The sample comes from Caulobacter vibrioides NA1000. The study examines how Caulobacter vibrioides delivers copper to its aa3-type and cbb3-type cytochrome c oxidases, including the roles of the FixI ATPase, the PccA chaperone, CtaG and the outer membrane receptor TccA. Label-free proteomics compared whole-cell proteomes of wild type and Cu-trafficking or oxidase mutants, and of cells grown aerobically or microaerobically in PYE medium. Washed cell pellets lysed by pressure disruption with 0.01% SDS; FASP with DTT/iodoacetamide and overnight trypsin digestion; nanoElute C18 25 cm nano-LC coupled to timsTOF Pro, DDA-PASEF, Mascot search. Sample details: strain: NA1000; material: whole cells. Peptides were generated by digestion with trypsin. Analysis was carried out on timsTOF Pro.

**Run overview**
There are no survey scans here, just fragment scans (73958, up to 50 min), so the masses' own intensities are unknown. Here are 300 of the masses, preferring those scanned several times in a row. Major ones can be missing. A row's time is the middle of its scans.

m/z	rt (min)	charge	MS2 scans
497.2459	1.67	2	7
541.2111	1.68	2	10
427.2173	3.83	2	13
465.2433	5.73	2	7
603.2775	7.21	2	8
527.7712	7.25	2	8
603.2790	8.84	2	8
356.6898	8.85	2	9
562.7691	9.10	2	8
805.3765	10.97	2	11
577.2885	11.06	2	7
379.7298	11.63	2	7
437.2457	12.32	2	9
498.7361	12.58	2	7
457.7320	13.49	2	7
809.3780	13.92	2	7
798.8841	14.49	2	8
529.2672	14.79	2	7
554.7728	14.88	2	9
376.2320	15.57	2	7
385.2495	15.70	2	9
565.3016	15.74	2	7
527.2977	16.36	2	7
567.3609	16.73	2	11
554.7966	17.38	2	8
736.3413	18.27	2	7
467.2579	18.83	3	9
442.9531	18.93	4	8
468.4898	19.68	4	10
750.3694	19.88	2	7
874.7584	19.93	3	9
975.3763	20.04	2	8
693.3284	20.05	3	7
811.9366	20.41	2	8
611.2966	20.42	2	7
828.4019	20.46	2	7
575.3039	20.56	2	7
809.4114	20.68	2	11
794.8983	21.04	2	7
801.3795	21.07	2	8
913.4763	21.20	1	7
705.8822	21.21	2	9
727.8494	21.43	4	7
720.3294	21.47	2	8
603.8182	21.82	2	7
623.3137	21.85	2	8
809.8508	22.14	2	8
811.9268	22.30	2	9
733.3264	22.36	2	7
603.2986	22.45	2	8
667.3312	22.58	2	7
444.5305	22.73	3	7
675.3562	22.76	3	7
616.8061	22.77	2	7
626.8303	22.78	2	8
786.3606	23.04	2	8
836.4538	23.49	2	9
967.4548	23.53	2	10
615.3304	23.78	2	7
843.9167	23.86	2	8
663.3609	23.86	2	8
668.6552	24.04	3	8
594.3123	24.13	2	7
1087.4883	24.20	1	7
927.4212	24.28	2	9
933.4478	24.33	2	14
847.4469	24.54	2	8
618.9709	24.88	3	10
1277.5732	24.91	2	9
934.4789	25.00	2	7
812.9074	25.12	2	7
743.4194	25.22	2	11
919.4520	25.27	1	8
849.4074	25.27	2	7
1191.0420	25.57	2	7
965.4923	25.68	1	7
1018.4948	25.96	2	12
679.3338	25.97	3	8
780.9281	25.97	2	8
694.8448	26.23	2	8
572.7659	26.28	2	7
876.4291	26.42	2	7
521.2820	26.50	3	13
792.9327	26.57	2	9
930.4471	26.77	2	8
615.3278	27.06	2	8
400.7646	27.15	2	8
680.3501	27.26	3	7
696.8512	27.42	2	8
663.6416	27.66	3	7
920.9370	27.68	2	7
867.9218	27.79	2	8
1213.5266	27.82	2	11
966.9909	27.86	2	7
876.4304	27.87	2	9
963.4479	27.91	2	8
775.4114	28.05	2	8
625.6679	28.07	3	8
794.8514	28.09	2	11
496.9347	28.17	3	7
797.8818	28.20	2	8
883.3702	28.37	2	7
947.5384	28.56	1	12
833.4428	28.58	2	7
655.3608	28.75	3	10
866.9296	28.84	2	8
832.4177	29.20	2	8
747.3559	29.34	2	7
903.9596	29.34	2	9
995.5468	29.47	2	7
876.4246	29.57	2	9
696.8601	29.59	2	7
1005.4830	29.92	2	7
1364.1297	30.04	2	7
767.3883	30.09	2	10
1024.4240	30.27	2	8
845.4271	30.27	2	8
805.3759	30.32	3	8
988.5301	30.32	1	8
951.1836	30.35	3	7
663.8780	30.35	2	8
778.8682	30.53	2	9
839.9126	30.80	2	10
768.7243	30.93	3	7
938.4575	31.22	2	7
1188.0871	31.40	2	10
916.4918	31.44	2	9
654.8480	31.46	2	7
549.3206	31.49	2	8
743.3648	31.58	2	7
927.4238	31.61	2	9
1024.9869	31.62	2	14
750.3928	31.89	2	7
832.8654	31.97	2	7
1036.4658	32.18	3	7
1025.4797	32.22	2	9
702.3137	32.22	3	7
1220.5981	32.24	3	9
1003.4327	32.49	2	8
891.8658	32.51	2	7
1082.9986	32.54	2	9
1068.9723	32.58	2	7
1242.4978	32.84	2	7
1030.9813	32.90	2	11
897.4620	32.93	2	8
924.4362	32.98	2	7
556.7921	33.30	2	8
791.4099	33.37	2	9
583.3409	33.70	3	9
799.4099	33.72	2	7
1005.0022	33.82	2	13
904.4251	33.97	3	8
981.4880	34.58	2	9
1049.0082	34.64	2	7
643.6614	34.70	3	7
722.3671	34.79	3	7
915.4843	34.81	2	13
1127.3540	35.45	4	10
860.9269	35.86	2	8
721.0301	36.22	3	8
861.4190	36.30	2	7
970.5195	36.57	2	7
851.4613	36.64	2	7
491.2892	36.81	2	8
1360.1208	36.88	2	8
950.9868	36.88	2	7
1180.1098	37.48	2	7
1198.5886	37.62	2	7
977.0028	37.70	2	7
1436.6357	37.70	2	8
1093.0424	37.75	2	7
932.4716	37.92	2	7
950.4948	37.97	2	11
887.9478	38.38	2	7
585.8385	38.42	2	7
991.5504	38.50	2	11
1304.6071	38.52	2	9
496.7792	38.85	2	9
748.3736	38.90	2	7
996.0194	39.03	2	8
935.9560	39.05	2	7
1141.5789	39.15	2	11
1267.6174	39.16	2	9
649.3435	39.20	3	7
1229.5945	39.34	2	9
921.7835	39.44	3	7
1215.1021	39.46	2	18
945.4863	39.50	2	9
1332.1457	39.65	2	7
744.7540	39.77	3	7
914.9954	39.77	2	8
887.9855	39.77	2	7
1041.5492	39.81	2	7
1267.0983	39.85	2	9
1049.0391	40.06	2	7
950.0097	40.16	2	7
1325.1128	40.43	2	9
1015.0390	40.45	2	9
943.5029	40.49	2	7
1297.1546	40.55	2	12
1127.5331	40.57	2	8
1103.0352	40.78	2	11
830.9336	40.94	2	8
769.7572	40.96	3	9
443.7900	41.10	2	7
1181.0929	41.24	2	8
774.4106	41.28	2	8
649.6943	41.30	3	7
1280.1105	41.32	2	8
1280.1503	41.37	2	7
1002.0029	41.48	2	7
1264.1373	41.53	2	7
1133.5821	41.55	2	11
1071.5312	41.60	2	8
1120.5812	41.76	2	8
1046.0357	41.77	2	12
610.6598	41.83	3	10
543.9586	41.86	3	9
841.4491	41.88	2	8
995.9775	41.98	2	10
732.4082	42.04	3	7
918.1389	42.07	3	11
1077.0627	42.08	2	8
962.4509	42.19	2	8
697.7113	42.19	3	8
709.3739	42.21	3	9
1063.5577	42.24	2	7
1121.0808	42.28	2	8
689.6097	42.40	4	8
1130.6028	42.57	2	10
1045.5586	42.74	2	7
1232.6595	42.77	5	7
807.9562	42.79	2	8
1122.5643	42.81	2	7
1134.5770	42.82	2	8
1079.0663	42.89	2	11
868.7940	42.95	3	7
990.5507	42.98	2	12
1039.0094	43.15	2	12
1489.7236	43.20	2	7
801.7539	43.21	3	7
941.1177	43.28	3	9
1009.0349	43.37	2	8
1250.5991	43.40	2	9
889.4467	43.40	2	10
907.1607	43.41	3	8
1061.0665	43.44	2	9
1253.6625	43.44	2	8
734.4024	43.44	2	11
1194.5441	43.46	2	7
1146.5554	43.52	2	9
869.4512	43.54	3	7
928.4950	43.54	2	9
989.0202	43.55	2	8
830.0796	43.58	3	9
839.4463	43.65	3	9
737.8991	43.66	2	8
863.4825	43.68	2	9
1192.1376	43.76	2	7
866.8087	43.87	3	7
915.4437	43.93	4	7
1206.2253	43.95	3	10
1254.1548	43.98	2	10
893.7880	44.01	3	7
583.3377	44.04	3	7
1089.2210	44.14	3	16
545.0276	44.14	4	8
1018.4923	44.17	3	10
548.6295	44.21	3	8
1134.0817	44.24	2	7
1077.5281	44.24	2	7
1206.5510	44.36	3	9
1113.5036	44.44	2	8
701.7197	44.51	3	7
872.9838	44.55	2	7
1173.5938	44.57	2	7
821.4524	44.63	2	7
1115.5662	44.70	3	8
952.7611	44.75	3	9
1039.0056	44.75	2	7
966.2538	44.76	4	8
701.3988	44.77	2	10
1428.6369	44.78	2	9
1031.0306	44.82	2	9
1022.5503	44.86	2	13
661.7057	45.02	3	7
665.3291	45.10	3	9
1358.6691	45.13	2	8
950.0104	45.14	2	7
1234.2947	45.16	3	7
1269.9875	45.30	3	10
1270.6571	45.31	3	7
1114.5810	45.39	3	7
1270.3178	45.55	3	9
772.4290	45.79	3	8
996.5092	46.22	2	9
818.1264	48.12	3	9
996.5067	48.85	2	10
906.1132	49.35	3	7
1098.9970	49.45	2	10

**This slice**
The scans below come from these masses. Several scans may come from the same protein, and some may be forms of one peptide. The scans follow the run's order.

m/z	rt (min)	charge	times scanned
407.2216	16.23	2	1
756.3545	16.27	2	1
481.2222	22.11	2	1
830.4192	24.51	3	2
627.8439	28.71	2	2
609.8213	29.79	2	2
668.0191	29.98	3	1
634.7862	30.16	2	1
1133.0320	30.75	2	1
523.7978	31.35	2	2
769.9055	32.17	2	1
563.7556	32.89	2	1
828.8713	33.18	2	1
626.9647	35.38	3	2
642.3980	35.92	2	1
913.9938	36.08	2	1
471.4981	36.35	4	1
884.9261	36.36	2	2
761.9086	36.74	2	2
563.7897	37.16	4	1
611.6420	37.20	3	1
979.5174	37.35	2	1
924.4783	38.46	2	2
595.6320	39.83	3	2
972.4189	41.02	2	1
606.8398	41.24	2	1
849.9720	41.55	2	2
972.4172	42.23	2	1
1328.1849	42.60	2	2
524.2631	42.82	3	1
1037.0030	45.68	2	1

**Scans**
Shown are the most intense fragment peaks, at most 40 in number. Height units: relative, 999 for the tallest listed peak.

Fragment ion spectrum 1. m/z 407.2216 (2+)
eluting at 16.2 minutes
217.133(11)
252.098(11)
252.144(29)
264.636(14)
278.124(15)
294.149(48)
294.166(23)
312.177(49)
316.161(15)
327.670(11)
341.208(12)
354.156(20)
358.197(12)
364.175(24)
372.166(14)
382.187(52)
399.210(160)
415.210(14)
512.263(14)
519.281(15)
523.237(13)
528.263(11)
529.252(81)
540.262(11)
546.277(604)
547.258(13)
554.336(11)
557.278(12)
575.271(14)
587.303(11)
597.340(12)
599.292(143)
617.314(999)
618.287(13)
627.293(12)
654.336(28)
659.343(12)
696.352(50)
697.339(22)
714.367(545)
Annotated peaks: y2 +HR 312.177; y3 +S 399.210; y4 +F 546.277; y5 +A 617.314; y6 +P 714.367; y2-H2O 294.166; y3-NH3 382.187; y4-H2O 528.263; y4-NH3 529.252; y4-H2O 2+ 264.636; y6-H2O 696.352; y6-NH3 697.339; int FSH-H2O 354.156; int FSH 372.166
Candidates:
#1 VPAFSHR | 0.99
Source protein: Cobaltochelatase subunit CobS (CCNA_03115, A0A0H3CCB1)

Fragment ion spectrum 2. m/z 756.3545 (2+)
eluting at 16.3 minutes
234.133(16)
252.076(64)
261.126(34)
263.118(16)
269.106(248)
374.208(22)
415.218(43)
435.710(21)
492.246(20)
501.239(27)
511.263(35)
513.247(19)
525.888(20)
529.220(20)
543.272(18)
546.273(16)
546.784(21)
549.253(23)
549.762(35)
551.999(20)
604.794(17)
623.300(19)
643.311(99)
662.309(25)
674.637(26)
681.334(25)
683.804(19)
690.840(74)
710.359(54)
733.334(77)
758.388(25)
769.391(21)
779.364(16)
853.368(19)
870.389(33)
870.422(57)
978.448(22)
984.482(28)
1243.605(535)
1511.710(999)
Annotated peaks: y6 662.309; y7 +A 733.334; y8 2+ +H 435.710; y9 2+ +L 492.246; y11 +PY 1243.605; y12 2+ +H 690.840; b2 +MH 269.106; b4 +PY 529.220; b6 +LH 779.364; b8 +AQ 978.448; y8-NH3 853.368; prec 1511.710; int PYL 374.208; int HPYL 511.263; int PYLHAQ 710.359
Candidates:
#1 MHPYLHAQSQGDK | 0.99
Source protein: Long-chain-fatty-acid--CoA ligase (CCNA_00993, A0A0H3C678)

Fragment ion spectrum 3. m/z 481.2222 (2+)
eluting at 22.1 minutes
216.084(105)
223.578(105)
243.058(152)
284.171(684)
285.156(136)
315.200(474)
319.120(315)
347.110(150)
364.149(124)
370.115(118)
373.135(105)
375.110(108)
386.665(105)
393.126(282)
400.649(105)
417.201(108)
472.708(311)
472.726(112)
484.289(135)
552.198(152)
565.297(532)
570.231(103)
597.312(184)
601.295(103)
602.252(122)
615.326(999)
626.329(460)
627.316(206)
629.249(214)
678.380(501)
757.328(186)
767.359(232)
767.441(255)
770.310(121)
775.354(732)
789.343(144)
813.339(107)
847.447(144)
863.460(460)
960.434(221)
Annotated peaks: y2 +HK 284.171; y4 +TV 484.289; y5 +M 615.326; y6 +C[Carbamidomethyl] 775.354; b2 +WC[Carbamidomethyl] 347.110; y5-H2O 597.312; a2 319.120; prec-NH3 2+ 472.708; int C[Carbamidomethyl]MT 393.126
Candidates:
#1 WC[Carbamidomethyl]MTVHK | 0.95
Source protein: Long-chain-fatty-acid--CoA ligase (CCNA_00993, A0A0H3C678)
Probable co-eluting peptide: VGQISYPAK/2 at m/z 481.77, with b3 285.156; y3 315.200; y5 565.297; y6 678.380; y8 863.460

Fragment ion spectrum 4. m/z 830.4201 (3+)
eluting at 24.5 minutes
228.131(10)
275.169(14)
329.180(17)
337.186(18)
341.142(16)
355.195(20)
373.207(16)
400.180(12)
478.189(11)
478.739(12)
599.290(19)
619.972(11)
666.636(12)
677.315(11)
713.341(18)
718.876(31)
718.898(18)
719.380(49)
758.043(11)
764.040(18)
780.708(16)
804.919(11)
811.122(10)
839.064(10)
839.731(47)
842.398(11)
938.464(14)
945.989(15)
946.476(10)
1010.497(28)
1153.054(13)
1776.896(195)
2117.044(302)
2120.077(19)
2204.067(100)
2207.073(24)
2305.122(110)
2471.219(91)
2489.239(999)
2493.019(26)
Annotated peaks: y3 +AGK 275.169; y10 2+ 478.739; y14 2+ 718.876; y16 2+ +GD 804.919; y18 +PA 1776.896; y19 2+ +N 945.989; y20 2+ +E 1010.497; y21 +P 2117.044; y22 +S 2204.067; y23 +T 2305.122; y23 2+ 1153.054; b4 373.207; b7 +PEN 713.341; b10 +PAG 938.464; y4-NH3 329.180; y9-NH3 842.398; b4-H2O 355.195; prec 2489.239; y14 2+ isotope 719.380
Candidates:
#1 IATSPENPAGDPNIRPQQAGEAAGK | 0.90
Source protein: Uncharacterized protein (CCNA_02197, A0A0H3C8G3)

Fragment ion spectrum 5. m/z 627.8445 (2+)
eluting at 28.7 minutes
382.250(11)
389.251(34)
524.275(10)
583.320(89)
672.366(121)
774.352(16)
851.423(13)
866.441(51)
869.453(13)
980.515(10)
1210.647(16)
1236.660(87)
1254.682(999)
Annotated peaks: y3 +LTR 389.251; y6 +PAD 672.366; b5 583.320; b8 +PAD 866.441; prec 1254.682
Candidates:
#1 RPTLDPADLTR | 0.60
Source protein: Zinc protease (CCNA_03509, A0A0H3CBS2), if the peptide is right

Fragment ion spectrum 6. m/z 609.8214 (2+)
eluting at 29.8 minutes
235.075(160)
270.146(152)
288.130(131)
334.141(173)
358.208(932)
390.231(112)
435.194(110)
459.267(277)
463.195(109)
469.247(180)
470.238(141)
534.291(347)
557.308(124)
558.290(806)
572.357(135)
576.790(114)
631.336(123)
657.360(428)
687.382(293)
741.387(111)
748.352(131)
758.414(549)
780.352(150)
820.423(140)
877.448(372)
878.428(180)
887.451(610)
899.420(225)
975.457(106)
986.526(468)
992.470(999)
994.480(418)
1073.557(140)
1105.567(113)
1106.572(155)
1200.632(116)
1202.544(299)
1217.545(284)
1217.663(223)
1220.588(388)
Annotated peaks: y4 358.208; y6 +AE 558.290; y7 +V 657.360; y8 +Y 820.423; y9 +G 877.448; y10 +D 992.470; y11 +L 1105.567; y5-H2O 469.247; y10-NH3 975.457; y11 isotope 1106.572
Candidates:
#1 ILDGYVAEPGGK | 0.99
Source protein: Imidazolonepropionase-related amidohydrolase (CCNA_00302, A0A0H3C5L3)

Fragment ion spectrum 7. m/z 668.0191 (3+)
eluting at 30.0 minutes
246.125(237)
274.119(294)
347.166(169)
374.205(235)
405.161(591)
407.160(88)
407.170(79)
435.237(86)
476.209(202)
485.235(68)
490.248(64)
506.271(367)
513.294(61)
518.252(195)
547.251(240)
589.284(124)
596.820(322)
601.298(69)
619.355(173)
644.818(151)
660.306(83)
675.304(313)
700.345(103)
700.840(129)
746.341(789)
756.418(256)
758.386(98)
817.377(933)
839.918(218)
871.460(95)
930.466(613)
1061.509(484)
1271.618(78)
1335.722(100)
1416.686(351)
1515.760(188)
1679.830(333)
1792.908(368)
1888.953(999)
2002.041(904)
Annotated peaks: y3 +PYR 435.237; y4 +A 506.271; y5 +I 619.355; y6 +H 756.418; y10 2+ 601.298; y11 2+ +S 644.818; y12 +Q 1416.686; y13 +V 1515.760; y13 2+ 758.386; y14 2+ +Y 839.918; y16 +PI 1888.953; y11-NH3 1271.618; y12-NH3 2+ 700.345; b8-NH3 871.460; prec 2002.041; int PIY 374.205; y12-NH3 2+ isotope 700.840
Candidates:
#1 IPIYVQSSKDDHIAPYR | 0.99
Source protein: Poly(3-hydroxyalkanoate) polymerase (CCNA_01444, A0A0H3C9D4)
Probable co-eluting peptide: C[Carbamidomethyl]LMLAAQAEGDR/2 at m/z 667.81, with y3 347.166; b3 405.161; y4 476.209; y5 547.251; b5 589.284; y6 675.304; y7 746.341; y8 817.377; y9 930.466; y10 1061.509

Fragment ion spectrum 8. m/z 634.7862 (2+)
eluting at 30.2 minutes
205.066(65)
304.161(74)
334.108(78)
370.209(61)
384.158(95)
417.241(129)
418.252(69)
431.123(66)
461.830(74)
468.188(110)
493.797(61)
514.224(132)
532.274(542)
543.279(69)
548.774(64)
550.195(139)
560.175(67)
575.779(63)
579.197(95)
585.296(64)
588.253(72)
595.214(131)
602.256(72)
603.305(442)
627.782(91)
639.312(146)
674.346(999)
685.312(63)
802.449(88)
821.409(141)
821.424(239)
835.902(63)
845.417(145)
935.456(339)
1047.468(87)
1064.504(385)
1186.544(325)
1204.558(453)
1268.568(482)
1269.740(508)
Annotated peaks: y2 +ER 304.161; y3 +L 417.241; y4 +D 532.274; y5 +A 603.305; y6 +A 674.346; y7 +F 821.409; y8 +N 935.456; y9 +E 1064.504; b2 +GM[Oxidation] 205.066; b3 +E 334.108; b5 +NF 595.214; y5-H2O 585.296; y9-NH3 1047.468; b4-NH3 431.123; b6-CH4SO 602.256
Candidates:
#1 GM[Oxidation]ENFAADLER | 0.90
Source protein: Poly(3-hydroxyalkanoate) polymerase (CCNA_01444, A0A0H3C9D4)

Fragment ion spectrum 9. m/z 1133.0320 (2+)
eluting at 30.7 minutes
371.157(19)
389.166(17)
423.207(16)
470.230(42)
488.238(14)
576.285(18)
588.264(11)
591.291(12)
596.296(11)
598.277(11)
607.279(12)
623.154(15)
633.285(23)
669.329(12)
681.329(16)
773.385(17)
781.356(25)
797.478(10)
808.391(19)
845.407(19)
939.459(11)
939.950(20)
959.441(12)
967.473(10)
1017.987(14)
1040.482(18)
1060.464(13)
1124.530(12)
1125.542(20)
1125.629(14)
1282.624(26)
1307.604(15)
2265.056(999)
Annotated peaks: y6 681.329; y12 1282.624; y19 2+ 1017.987; b4 389.166; b5 +V 488.238; b10 1040.482; b13 +PAV 1307.604; b4-H2O 371.157; b5-H2O 470.230; b6-H2O 633.285; prec-NH3 2+ 1124.530; prec 2265.056
Candidates:
#1 TEGTVYFANGPAVNYHNAPDK | 0.90
Source protein: Long-chain-fatty-acid--CoA ligase (CCNA_00993, A0A0H3C678)

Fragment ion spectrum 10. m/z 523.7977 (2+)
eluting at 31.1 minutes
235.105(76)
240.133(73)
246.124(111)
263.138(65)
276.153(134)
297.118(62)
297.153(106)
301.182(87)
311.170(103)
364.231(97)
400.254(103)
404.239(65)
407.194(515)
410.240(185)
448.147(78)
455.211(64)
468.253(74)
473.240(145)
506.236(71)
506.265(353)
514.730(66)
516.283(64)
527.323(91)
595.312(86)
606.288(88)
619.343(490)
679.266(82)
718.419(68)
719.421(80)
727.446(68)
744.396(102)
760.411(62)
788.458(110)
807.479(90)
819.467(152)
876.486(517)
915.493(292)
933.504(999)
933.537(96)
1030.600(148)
Annotated peaks: y2 +EK 276.153; y3 +M 407.194; y4 +V 506.265; y5 +I 619.343; y6 +V 718.419; y7 +T 819.467; y7 2+ 410.240; y8 +G 876.486; y9 +G 933.504; y9-H2O 915.493; b4-H2O 311.170; int IVME 473.240
Candidates:
#1 LGGTVIVMEK | 0.99
Source protein: Long-chain-fatty-acid--CoA ligase (CCNA_00993, A0A0H3C678)

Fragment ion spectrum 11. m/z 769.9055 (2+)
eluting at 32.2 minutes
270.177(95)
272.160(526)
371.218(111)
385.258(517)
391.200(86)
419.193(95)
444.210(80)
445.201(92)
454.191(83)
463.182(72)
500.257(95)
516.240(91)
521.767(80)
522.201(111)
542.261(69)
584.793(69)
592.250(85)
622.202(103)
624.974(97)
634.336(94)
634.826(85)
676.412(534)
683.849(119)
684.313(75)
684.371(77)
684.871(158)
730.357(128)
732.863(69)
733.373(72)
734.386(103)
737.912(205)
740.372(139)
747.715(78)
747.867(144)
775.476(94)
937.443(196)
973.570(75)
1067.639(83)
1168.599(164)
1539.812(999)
Annotated peaks: y3 +PLR 385.258; y5 +YK 676.412; y6 +V 775.476; y9 +M[Oxidation]DM 1168.599; y9 2+ 584.793; y10 2+ +V 634.336; b3 +TAV 272.160; b5-H2O 500.257
Candidates:
#1 TAVVM[Oxidation]DMVYKPLR | 0.55
#2 TAVVMDM[Oxidation]VYKPLR | 0.35
Source protein: Shikimate dehydrogenase (NADP(+)) (aroE, B8GWW0)

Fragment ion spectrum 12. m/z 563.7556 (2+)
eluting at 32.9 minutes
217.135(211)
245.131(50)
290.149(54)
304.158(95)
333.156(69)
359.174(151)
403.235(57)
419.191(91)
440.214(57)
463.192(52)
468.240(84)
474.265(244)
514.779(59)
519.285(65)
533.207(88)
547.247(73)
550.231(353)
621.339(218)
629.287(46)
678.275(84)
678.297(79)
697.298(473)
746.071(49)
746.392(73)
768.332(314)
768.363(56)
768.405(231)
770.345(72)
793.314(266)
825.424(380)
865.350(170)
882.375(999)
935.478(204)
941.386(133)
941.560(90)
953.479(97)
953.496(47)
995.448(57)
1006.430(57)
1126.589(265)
Annotated peaks: y2 +DR 290.149; y3 +E 419.191; y4 +M 550.231; y5 +F 697.298; y6 +A 768.332; y7 +N 882.375; y8 +I 995.448; b2 +MI 245.131; b3 +N 359.174; y4-NH3 533.207; y7-NH3 865.350; a2 217.135; int NAF 333.156
Candidates:
#1 MINAFMEDR | 0.99
Source protein: Lipid A biosynthesis lauroyl acyltransferase (CCNA_02333, A0A0H3C8T4)
Probable co-eluting peptide: ATQGFFAVER/2 at m/z 563.29, with y2 304.158; y4 474.265; y5 621.339; y6 768.405; y7 825.424; y8 953.479

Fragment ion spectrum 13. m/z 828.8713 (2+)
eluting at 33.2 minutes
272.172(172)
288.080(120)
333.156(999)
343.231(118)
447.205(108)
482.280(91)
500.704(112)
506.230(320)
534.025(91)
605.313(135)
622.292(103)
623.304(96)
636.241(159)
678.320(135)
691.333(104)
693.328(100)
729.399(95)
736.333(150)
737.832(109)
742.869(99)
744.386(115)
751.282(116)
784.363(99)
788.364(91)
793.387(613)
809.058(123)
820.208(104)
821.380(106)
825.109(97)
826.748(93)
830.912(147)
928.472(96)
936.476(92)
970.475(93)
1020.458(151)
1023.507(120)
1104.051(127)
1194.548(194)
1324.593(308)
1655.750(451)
Annotated peaks: y2 +PR 272.172; y4 +M[Oxidation]S 506.230; y5 +V 605.313; y7 +ST 793.387; y12 1324.593; y13 2+ +F 736.333; b3 +NAF 333.156; b6 +MN[Deamidated]G 636.241; b7 +D 751.282; int N[Deamidated]GD 288.080
Candidates:
#1 NAFMN[Deamidated]GDISTVM[Oxidation]SPR | 0.90
Source protein: Cobaltochelatase subunit CobS (CCNA_03115, A0A0H3CCB1)

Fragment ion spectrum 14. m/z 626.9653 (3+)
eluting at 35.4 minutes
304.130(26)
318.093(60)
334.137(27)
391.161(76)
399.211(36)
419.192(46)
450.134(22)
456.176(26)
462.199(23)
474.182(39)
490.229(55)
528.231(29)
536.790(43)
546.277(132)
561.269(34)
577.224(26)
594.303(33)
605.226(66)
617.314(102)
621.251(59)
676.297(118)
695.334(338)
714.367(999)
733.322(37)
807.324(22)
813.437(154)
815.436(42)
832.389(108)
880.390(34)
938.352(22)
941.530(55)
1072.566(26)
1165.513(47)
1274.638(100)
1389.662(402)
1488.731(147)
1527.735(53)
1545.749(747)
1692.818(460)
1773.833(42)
Compared with scan 1, the neutral mass is about 1065.45 Da heavier. Recurring here: that scan's y3, y4, y5 and y6.
Annotated peaks: y3 +SHR 399.211; y4 +F 546.277; y5 +A 617.314; y6 +P 714.367; y7 +V 813.437; y8 +K 941.530; y9 +M 1072.566; y9 2+ 536.790; y10 2+ +D 594.303; y11 +S 1274.638; y12 +D 1389.662; y12 2+ 695.334; y13 +V 1488.731; y14 +G 1545.749; y15 +F 1692.818; b3 +DAF 334.137; b4 +G 391.161; b5 +V 490.229; b8 +DSD 807.324; b9 +M 938.352; b11 +KV 1165.513; y14-H2O 1527.735; int DSD 318.093; int FGVD 419.192; int SDMK 462.199
Candidates:
#1 DAFGVDSDMKVPAFSHR | 0.99
Source protein: Cobaltochelatase subunit CobS (CCNA_03115, A0A0H3CCB1)

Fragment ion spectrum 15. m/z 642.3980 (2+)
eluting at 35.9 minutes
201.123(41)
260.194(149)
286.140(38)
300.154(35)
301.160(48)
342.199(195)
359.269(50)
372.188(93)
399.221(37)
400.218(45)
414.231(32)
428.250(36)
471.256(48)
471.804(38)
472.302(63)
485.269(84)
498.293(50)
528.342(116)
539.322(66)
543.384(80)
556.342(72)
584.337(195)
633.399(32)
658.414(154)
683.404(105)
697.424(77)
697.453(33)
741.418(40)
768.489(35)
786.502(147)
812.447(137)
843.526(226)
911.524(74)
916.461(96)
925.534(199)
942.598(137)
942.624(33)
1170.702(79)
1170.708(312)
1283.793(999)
Annotated peaks: y2 +LK 260.194; y3 +V 359.269; y5 +AI 543.384; y6 +D 658.414; y7 +K 786.502; y8 +G 843.526; y9 +V 942.598; y9 2+ 471.804; y10 2+ +L 528.342; y11 +D 1170.708; b3 +IDL 342.199; b5 +VG 498.293; b7 +KD 741.418; b8 +A 812.447; b9 +I 925.534; y7-H2O 768.489; a2 201.123; prec-H2O 2+ 633.399; prec 1283.793; int DAI 300.154; int GKDA 372.188; int DAIV 399.221; int VGKD 400.218; int KDAI 428.250
Candidates:
#1 IDLVGKDAIVLK | 0.99
Source protein: Cobaltochelatase subunit CobS (CCNA_03115, A0A0H3CCB1)

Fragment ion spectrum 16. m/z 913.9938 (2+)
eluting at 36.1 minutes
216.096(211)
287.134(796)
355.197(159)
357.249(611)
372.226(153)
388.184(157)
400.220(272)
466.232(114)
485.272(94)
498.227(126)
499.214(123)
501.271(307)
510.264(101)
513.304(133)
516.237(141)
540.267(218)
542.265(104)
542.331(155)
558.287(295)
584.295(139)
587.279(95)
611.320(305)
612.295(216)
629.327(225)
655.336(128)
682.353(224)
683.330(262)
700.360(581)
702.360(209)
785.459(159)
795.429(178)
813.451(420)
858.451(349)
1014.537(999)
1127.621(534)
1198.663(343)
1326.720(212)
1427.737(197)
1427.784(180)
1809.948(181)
Annotated peaks: y3 +PIK 357.249; y5 +GQ 542.331; y6 +C[Carbamidomethyl] 702.360; y8 +GV 858.451; y10 +VG 1014.537; y11 +I 1127.621; y12 +A 1198.663; y14 +GA 1326.720; y15 +T 1427.784; b2 +TN 216.096; b3 +A 287.134; b4 +I 400.220; b5 +T 501.271; b6 +G 558.287; b7 +A 629.327; b8 +A 700.360; b9 +I 813.451; b7-H2O 611.320; b7-NH3 612.295; b8-H2O 682.353; b8-NH3 683.330; b9-H2O 795.429; a4 372.226
Candidates:
#1 TNAITGAAIVGGVC[Carbamidomethyl]GQPIK | 0.99
Source protein: Shikimate dehydrogenase (NADP(+)) (aroE, B8GWW0)

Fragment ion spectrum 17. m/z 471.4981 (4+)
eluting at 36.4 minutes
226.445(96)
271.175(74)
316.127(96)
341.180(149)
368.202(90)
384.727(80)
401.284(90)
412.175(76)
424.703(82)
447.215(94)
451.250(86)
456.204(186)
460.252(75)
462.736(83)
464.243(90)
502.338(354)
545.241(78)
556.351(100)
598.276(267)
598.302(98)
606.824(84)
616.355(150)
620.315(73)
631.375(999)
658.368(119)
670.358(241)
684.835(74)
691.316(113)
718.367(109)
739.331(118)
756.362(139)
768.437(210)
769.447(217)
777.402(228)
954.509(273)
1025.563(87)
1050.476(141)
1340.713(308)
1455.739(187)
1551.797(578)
Annotated peaks: y3 +ILR 401.284; y4 +T 502.338; y5 +E 631.375; y6 +H 768.437; y6 2+ 384.727; y7 +W 954.509; y8 +A 1025.563; y11 2+ +KDA 670.358; y13 +PD 1551.797; y2-NH3 271.175; int PDK 341.180
Candidates:
#1 LAFPDKDAAWHETILR | 0.99
Source protein: Lipid A biosynthesis lauroyl acyltransferase (CCNA_02333, A0A0H3C8T4)

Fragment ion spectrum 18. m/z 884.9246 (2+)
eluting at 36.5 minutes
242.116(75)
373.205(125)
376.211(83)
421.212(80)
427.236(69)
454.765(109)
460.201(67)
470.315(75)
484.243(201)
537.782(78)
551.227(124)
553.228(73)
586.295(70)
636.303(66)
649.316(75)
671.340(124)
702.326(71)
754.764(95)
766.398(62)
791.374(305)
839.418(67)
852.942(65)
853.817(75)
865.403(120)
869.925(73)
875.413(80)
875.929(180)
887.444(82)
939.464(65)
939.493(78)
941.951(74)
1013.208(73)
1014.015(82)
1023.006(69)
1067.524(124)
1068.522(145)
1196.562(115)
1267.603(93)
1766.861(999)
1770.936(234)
Annotated peaks: y7 791.374; y9 +YI 1067.524; y10 +E 1196.562; y11 +A 1267.603; b4 373.205; b7 +EAE 702.326; b8 +Y 865.403; y8-NH3 887.444; b5-H2O 484.243; prec-H2O 2+ 875.929; y9 isotope 1068.522
Candidates:
#1 LTASEAEYILQDC[Carbamidomethyl]GAK | 0.90
Source protein: Long-chain-fatty-acid--CoA ligase (CCNA_00993, A0A0H3C678)

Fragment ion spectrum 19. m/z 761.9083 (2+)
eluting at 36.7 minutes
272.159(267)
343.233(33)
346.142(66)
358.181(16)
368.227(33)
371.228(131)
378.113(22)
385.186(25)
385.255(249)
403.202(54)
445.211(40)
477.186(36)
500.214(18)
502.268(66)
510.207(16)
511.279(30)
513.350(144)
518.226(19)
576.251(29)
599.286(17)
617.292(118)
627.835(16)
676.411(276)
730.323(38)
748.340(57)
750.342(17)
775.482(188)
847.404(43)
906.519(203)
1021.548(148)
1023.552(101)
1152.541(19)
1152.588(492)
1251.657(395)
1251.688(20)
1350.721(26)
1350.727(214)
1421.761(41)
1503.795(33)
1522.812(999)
Annotated peaks: y3 +PLR 385.255; y4 +K 513.350; y5 +Y 676.411; y6 +V 775.482; y7 +M 906.519; y8 +D 1021.548; y8 2+ 511.279; y9 +M 1152.588; y10 +V 1251.657; y11 +V 1350.727; y12 +A 1421.761; b3 +TAV 272.159; b4 +V 371.228; b5 +M 502.268; b6 +D 617.292; b7 +M 748.340; b8 +V 847.404; y3-NH3 368.227; b6-H2O 599.286; b7-H2O 730.323; a4 343.233; prec 1522.812; int VMD 346.142; int MDM 378.113; int VVMD 445.211; int VMDM 477.186
Candidates:
#1 TAVVMDMVYKPLR | 0.99
Source protein: Shikimate dehydrogenase (NADP(+)) (aroE, B8GWW0)

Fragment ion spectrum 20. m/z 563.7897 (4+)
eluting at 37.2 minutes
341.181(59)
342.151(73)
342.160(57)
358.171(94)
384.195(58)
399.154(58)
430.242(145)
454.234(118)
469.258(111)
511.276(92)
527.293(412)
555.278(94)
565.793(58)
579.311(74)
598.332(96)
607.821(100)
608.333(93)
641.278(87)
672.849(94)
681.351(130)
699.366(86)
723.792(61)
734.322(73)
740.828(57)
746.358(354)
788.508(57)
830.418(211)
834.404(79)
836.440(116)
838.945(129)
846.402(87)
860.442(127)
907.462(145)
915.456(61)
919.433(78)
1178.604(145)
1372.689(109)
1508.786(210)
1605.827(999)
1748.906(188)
Annotated peaks: y4 430.242; y5 +P 527.293; y6 +A 598.332; y7 +T 699.366; y8 +H 836.440; y9 +A 907.462; y9 2+ 454.234; y11 2+ +HL 579.311; y12 2+ +G 607.821; y13 2+ +F 681.351; y14 +F 1508.786; y15 +P 1605.827; y16 2+ +A 838.945; y13-NH3 2+ 672.849; y16-NH3 2+ 830.418; int NSGV 358.171
Candidates:
#1 FNSGVAAPFFGHLAHTAPGPTR | 0.99
Source protein: Lipid A biosynthesis lauroyl acyltransferase (CCNA_02333, A0A0H3C8T4)

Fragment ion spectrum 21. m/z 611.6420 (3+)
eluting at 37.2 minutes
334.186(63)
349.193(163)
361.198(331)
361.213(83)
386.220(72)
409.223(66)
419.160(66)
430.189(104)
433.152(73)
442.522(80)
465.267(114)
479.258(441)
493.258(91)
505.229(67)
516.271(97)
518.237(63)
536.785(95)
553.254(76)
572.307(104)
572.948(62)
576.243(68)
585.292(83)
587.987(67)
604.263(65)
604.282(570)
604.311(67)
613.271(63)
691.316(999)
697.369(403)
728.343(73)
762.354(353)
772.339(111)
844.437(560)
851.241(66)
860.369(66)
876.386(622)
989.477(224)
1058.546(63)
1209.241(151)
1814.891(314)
Annotated peaks: y2 +WR 361.198; y5 +GAD 604.282; y6 +S 691.316; y7 +A 762.354; y8 +N 876.386; y9 +L 989.477; b6 697.369; b6 2+ 349.193; b7 +F 844.437; b8 2+ +L 479.258; y8-NH3 2+ 430.189; b14-NH3 2+ 728.343
Candidates:
#1 TPKPC[Carbamidomethyl]LFLNASGADWR | 0.90
Source protein: Glycerophosphotransferase-related protein (CCNA_01225, A0A0H3C7F6)

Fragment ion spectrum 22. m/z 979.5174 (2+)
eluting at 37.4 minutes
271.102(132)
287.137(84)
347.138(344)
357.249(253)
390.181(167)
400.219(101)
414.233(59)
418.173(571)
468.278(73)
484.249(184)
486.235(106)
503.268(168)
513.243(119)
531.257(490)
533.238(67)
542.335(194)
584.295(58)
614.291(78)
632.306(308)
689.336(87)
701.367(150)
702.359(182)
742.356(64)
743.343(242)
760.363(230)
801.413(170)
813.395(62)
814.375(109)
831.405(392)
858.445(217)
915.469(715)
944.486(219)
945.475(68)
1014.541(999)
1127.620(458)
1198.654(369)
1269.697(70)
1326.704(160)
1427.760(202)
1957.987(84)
Against scan 16, the neutral mass is about 131.05 Da heavier. Recurring here: that scan's y5, y6, y8, y10, y11, y12, y14 and y15. Moved by the same mass: that scan's b2 to 347.138 (b3 here), b3 to 418.173 (b4 here), b4 to 531.257 (b5 here), b5 to 632.306 (b6 here), b6 to 689.336 (b7 here).
Annotated peaks: y3 +PIK 357.249; y5 +GQ 542.335; y6 +C[Carbamidomethyl] 702.359; y7 +V 801.413; y8 +G 858.445; y9 +G 915.469; y10 +V 1014.541; y11 +I 1127.620; y12 +A 1198.654; y13 +A 1269.697; y14 +G 1326.704; y15 +T 1427.760; b3 +MTN 347.138; b4 +A 418.173; b5 +I 531.257; b6 +T 632.306; b7 +G 689.336; b8 +A 760.363; b9 +A 831.405; b10 +I 944.486; y4-NH3 468.278; b5-H2O 513.243; b6-H2O 614.291; b8-H2O 742.356; b8-NH3 743.343; b9-H2O 813.395; b9-NH3 814.375; a4 390.181; int TNAI 400.219
Candidates:
#1 MTNAITGAAIVGGVC[Carbamidomethyl]GQPIK | 0.99
Source protein: Shikimate dehydrogenase (NADP(+)) (aroE, B8GWW0)

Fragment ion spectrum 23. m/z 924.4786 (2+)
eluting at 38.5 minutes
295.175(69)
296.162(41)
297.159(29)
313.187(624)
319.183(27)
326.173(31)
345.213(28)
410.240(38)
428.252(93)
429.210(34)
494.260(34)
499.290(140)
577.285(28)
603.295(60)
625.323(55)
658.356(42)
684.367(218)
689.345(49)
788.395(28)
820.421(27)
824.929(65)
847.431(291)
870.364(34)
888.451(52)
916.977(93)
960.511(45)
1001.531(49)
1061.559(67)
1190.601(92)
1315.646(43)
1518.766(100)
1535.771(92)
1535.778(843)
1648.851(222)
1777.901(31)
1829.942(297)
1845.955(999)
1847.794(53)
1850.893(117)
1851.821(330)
Annotated peaks: y4 428.252; y5 +A 499.290; y7 +GQ 684.367; y8 +Y 847.431; y9 +I 960.511; y10 +T 1061.559; y11 +E 1190.601; y14 +PTF 1535.771; y15 +I 1648.851; y15 2+ 824.929; b3 +QAI 313.187; b4 +P 410.240; b6 +TF 658.356; b8 +ET 888.451; b9 +I 1001.531; y14-NH3 1518.766; b3-H2O 295.175; b3-NH3 296.162; b5-NH3 494.260
Candidates:
#1 QAIPTFETIYGQAPSPK | 0.99
Source protein: Shikimate dehydrogenase (NADP(+)) (aroE, B8GWW0)

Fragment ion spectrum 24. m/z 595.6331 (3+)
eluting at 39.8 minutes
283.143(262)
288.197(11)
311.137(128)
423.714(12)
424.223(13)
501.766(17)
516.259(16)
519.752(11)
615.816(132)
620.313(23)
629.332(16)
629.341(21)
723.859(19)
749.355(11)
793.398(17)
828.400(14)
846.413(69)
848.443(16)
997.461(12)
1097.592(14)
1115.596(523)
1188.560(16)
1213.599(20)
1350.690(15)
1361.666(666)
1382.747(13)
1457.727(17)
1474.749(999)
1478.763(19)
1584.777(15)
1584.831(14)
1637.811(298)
Annotated peaks: y5 620.313; y6 +E 749.355; y7 +P 846.413; y7 2+ 423.714; y8 2+ +R 501.766; y9 +L 1115.596; y10 2+ +D 615.816; y11 +M 1361.666; y12 +I 1474.749; y13 +Y 1637.811; b2 +FY 311.137; b3 +I 424.223; y7-H2O 828.400; y9-H2O 1097.592; y10-NH3 1213.599; y12-NH3 1457.727; a2 283.143; int MDLR 516.259
Candidates:
#1 FYIMDLRPENSMIR | 0.99
Source protein: Poly(3-hydroxyalkanoate) polymerase (CCNA_01444, A0A0H3C9D4)

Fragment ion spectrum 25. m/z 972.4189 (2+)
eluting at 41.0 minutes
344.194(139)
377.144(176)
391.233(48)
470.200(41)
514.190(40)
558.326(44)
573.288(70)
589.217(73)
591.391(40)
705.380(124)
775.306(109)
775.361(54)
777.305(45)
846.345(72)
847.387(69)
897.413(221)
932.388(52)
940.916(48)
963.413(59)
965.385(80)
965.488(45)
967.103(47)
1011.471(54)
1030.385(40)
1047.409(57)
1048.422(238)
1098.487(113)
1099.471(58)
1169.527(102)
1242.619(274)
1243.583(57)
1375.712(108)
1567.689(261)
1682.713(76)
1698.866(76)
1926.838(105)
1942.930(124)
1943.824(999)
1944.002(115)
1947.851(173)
Annotated peaks: y3 +LMK 391.233; y7 897.413; y8 +N 1011.471; y9 +S 1098.487; y10 +A 1169.527; y13 +PDW 1567.689; y14 +D 1682.713; b3 +FND 377.144; b5 +PD 589.217; b6 +W 775.306; b7 +A 846.345; b9 +SN 1047.409; b9-NH3 1030.385; prec-H2O 2+ 963.413; prec 1943.824; int PDWA 470.200; int DPDW 514.190
Candidates:
#1 FNDPDWASNPM[Oxidation]FDLMK | 0.95
Source protein: Poly(3-hydroxyalkanoate) polymerase (CCNA_01444, A0A0H3C9D4)

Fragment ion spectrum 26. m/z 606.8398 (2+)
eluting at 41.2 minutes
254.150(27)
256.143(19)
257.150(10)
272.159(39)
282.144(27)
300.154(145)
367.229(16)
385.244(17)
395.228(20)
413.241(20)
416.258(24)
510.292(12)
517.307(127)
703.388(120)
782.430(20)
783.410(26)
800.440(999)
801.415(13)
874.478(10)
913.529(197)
Annotated peaks: y3 +LQR 416.258; y4 +T 517.307; y5 +W 703.388; y6 +P 800.440; y7 +L 913.529; b3 +EGI 300.154; b4 +L 413.241; b5 +P 510.292; y6-H2O 782.430; y6-NH3 783.410; b3-H2O 282.144; b4-H2O 395.228; a3 272.159; a4 385.244
Candidates:
#1 EGILPWTLQR | 0.99
Source protein: Cobaltochelatase subunit CobS (CCNA_03115, A0A0H3CCB1)

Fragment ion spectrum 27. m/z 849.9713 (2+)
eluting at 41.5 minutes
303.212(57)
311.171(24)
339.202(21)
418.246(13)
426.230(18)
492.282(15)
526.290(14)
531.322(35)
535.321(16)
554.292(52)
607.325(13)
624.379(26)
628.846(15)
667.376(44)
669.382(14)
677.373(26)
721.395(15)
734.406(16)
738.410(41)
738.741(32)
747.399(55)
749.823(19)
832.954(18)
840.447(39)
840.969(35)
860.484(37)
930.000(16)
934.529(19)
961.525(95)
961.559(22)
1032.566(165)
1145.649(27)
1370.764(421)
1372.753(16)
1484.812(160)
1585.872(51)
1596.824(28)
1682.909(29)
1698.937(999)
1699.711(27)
Annotated peaks: y9 1145.649; y11 +NL 1372.753; b5 554.292; b6 +L 667.376; b8 +FF 961.525; b9 +A 1032.566; y6-NH3 721.395; prec-H2O 2+ 840.969; prec 1698.937
Candidates:
#1 TPQNLLFFAELLHR | 0.90
Source protein: protein-glutamate O-methyltransferase (CCNA_00634, A0A0H3C577)

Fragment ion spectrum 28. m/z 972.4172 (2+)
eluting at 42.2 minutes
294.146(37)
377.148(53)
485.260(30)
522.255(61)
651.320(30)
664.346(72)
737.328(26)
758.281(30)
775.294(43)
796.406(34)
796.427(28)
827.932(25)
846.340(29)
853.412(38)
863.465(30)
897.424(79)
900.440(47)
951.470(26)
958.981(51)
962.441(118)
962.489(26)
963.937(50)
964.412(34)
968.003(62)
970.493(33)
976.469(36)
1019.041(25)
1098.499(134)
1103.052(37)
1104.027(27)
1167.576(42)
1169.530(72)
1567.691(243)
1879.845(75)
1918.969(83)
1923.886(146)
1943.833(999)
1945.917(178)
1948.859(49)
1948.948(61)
The same precursor as scan 25. A modification may sit on another residue here, which would move the fragments between the two sites. Recurring here: that scan's b3, b6, b7, y7, y9, y10 and y13.
Annotated peaks: y2 +M[Oxidation]K 294.146; y4 +DL 522.255; y7 +PMF 897.424; y9 +SN 1098.499; y10 +A 1169.530; y13 +PDW 1567.691; b3 +FND 377.148; b6 +PDW 775.294; b7 +A 846.340; y5-H2O 651.320; b6-NH3 758.281; prec 1943.833
Candidates:
#1 FNDPDWASNPMFDLM[Oxidation]K | 0.90
Source protein: Poly(3-hydroxyalkanoate) polymerase (CCNA_01444, A0A0H3C9D4)

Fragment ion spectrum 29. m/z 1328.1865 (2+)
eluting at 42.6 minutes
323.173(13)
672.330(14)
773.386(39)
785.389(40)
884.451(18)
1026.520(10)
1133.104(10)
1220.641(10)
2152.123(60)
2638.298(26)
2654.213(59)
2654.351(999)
Annotated peaks: y8 785.389; y9 +V 884.451; y23 2152.123; y24 2+ +L 1133.104; b7 672.330; b8 +T 773.386; b11 +PGV 1026.520
Candidates:
#1 AFGDLPATPGVGLAQSAAFVGGPQAEAR | 0.90
Source protein: Zinc protease (CCNA_03509, A0A0H3CBS2)

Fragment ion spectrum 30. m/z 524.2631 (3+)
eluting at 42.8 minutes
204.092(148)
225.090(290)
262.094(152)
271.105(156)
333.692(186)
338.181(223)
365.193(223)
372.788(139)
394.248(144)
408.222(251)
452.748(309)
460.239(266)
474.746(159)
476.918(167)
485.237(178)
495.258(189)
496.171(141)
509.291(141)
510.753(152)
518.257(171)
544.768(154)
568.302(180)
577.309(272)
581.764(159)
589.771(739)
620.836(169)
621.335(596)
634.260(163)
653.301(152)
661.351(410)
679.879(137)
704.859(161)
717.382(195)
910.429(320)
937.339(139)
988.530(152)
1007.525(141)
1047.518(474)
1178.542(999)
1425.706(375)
Annotated peaks: y5 661.351; y9 2+ 577.309; y10 2+ +S 620.836; y12 3+ +GW 495.258; b8 910.429; b9 +H 1047.518; b10 +M 1178.542; b10 2+ 589.771; y9-H2O 2+ 568.302; y11-H2O 2+ 704.859; prec-H2O 3+ 518.257; int SHL 338.181
Candidates:
#1 SGWSHLLEHMVFK | 0.90
Source protein: Zinc protease (CCNA_03509, A0A0H3CBS2)

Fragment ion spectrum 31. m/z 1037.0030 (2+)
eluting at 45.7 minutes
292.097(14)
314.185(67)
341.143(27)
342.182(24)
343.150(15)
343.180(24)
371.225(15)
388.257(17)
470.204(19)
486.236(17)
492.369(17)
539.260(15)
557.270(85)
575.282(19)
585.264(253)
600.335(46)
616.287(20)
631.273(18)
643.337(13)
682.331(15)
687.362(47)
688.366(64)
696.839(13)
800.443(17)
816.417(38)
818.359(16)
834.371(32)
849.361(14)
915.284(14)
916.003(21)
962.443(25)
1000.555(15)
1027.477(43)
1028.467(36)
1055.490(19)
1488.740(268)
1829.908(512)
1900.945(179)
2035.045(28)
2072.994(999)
Annotated peaks: y3 +QLK 388.257; y5 +PD 600.335; y6 +S 687.362; y7 +L 800.443; y13 1488.740; y16 +PPF 1829.908; y17 +A 1900.945; b4 341.143; b6 +PF 585.264; b7 +P 682.331; b10 +PFE 1055.490; y3-NH3 371.225; a6 557.270; prec 2072.994; int PPF 342.182
Candidates:
#1 GDAPPFPPFESMLSPDQLK | 0.99
Source protein: Poly(3-hydroxyalkanoate) polymerase (CCNA_01444, A0A0H3C9D4)

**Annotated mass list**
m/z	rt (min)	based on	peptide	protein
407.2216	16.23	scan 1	VPAFSHR	Cobaltochelatase subunit CobS (A0A0H3CCB1)
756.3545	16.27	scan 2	MHPYLHAQSQGDK	Long-chain-fatty-acid--CoA ligase (A0A0H3C678)
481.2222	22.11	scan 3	WC[Carbamidomethyl]MTVHK	Long-chain-fatty-acid--CoA ligase (A0A0H3C678)
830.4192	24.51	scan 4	IATSPENPAGDPNIRPQQAGEAAGK	Uncharacterized protein (A0A0H3C8G3)
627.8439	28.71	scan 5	RPTLDPADLTR (uncertain)	Zinc protease (A0A0H3CBS2), if the peptide is right
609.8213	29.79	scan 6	ILDGYVAEPGGK	Imidazolonepropionase-related amidohydrolase (A0A0H3C5L3)
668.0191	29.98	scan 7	IPIYVQSSKDDHIAPYR	Poly(3-hydroxyalkanoate) polymerase (A0A0H3C9D4)
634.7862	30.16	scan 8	GM[Oxidation]ENFAADLER	Poly(3-hydroxyalkanoate) polymerase (A0A0H3C9D4)
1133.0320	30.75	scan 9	TEGTVYFANGPAVNYHNAPDK	Long-chain-fatty-acid--CoA ligase (A0A0H3C678)
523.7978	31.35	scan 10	LGGTVIVMEK	Long-chain-fatty-acid--CoA ligase (A0A0H3C678)
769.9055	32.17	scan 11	TAVVM[Oxidation]DMVYKPLR (site uncertain)	aroE
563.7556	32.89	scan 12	MINAFMEDR	Lipid A biosynthesis lauroyl acyltransferase (A0A0H3C8T4)
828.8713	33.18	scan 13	NAFMN[Deamidated]GDISTVM[Oxidation]SPR	Cobaltochelatase subunit CobS (A0A0H3CCB1)
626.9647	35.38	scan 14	DAFGVDSDMKVPAFSHR	Cobaltochelatase subunit CobS (A0A0H3CCB1)
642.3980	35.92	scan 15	IDLVGKDAIVLK	Cobaltochelatase subunit CobS (A0A0H3CCB1)
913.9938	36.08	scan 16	TNAITGAAIVGGVC[Carbamidomethyl]GQPIK	aroE
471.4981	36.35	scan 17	LAFPDKDAAWHETILR	Lipid A biosynthesis lauroyl acyltransferase (A0A0H3C8T4)
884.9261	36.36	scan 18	LTASEAEYILQDC[Carbamidomethyl]GAK	Long-chain-fatty-acid--CoA ligase (A0A0H3C678)
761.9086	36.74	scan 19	TAVVMDMVYKPLR	aroE
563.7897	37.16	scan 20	FNSGVAAPFFGHLAHTAPGPTR	Lipid A biosynthesis lauroyl acyltransferase (A0A0H3C8T4)
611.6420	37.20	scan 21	TPKPC[Carbamidomethyl]LFLNASGADWR	Glycerophosphotransferase-related protein (A0A0H3C7F6)
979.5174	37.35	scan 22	MTNAITGAAIVGGVC[Carbamidomethyl]GQPIK	aroE
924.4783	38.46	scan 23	QAIPTFETIYGQAPSPK	aroE
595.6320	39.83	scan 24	FYIMDLRPENSMIR	Poly(3-hydroxyalkanoate) polymerase (A0A0H3C9D4)
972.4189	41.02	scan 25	FNDPDWASNPM[Oxidation]FDLMK	Poly(3-hydroxyalkanoate) polymerase (A0A0H3C9D4)
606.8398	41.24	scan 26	EGILPWTLQR	Cobaltochelatase subunit CobS (A0A0H3CCB1)
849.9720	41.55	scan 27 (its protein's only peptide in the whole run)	TPQNLLFFAELLHR	protein-glutamate O-methyltransferase (A0A0H3C577) (rests on one peptide)
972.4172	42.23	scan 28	FNDPDWASNPMFDLM[Oxidation]K	Poly(3-hydroxyalkanoate) polymerase (A0A0H3C9D4)
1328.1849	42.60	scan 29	AFGDLPATPGVGLAQSAAFVGGPQAEAR	Zinc protease (A0A0H3CBS2)
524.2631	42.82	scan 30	SGWSHLLEHMVFK	Zinc protease (A0A0H3CBS2)
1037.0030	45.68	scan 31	GDAPPFPPFESMLSPDQLK	Poly(3-hydroxyalkanoate) polymerase (A0A0H3C9D4)

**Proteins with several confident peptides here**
- Scans 1, 13, 14, 15 and 26: 5 peptides of Cobaltochelatase subunit CobS (CCNA_03115, A0A0H3CCB1). These scans cover residues 27-43, 111-122, 132-141 and 264-278 of its 336 residues.
- Scans 2, 3, 9, 10 and 18: 5 peptides of Long-chain-fatty-acid--CoA ligase (CCNA_00993, A0A0H3C678). These scans cover residues 1-13, 83-98, 214-230 and 349-369 of its 512 residues.
- Scans 7, 8, 24, 25, 28 and 31: 5 peptides of Poly(3-hydroxyalkanoate) polymerase (CCNA_01444, A0A0H3C9D4). These scans cover residues 67-85, 184-199, 265-275, 337-350 and 552-568 of its 672 residues.
- Scans 11, 16, 19, 22 and 23: 4 peptides of Shikimate dehydrogenase (NADP(+)) (aroE, B8GWW0). These scans cover residues 1-20, 219-231 and 255-271 of its 285 residues.
- Scans 12, 17 and 20: 3 peptides of Lipid A biosynthesis lauroyl acyltransferase (CCNA_02333, A0A0H3C8T4). These scans cover residues 63-78, 203-224 and 272-280 of its 314 residues.
- Scans 29 and 30: 2 peptides of Zinc protease (CCNA_03509, A0A0H3CBS2). These scans cover residues 43-55 and 205-232 of its 423 residues. Scan 5 may belong here too.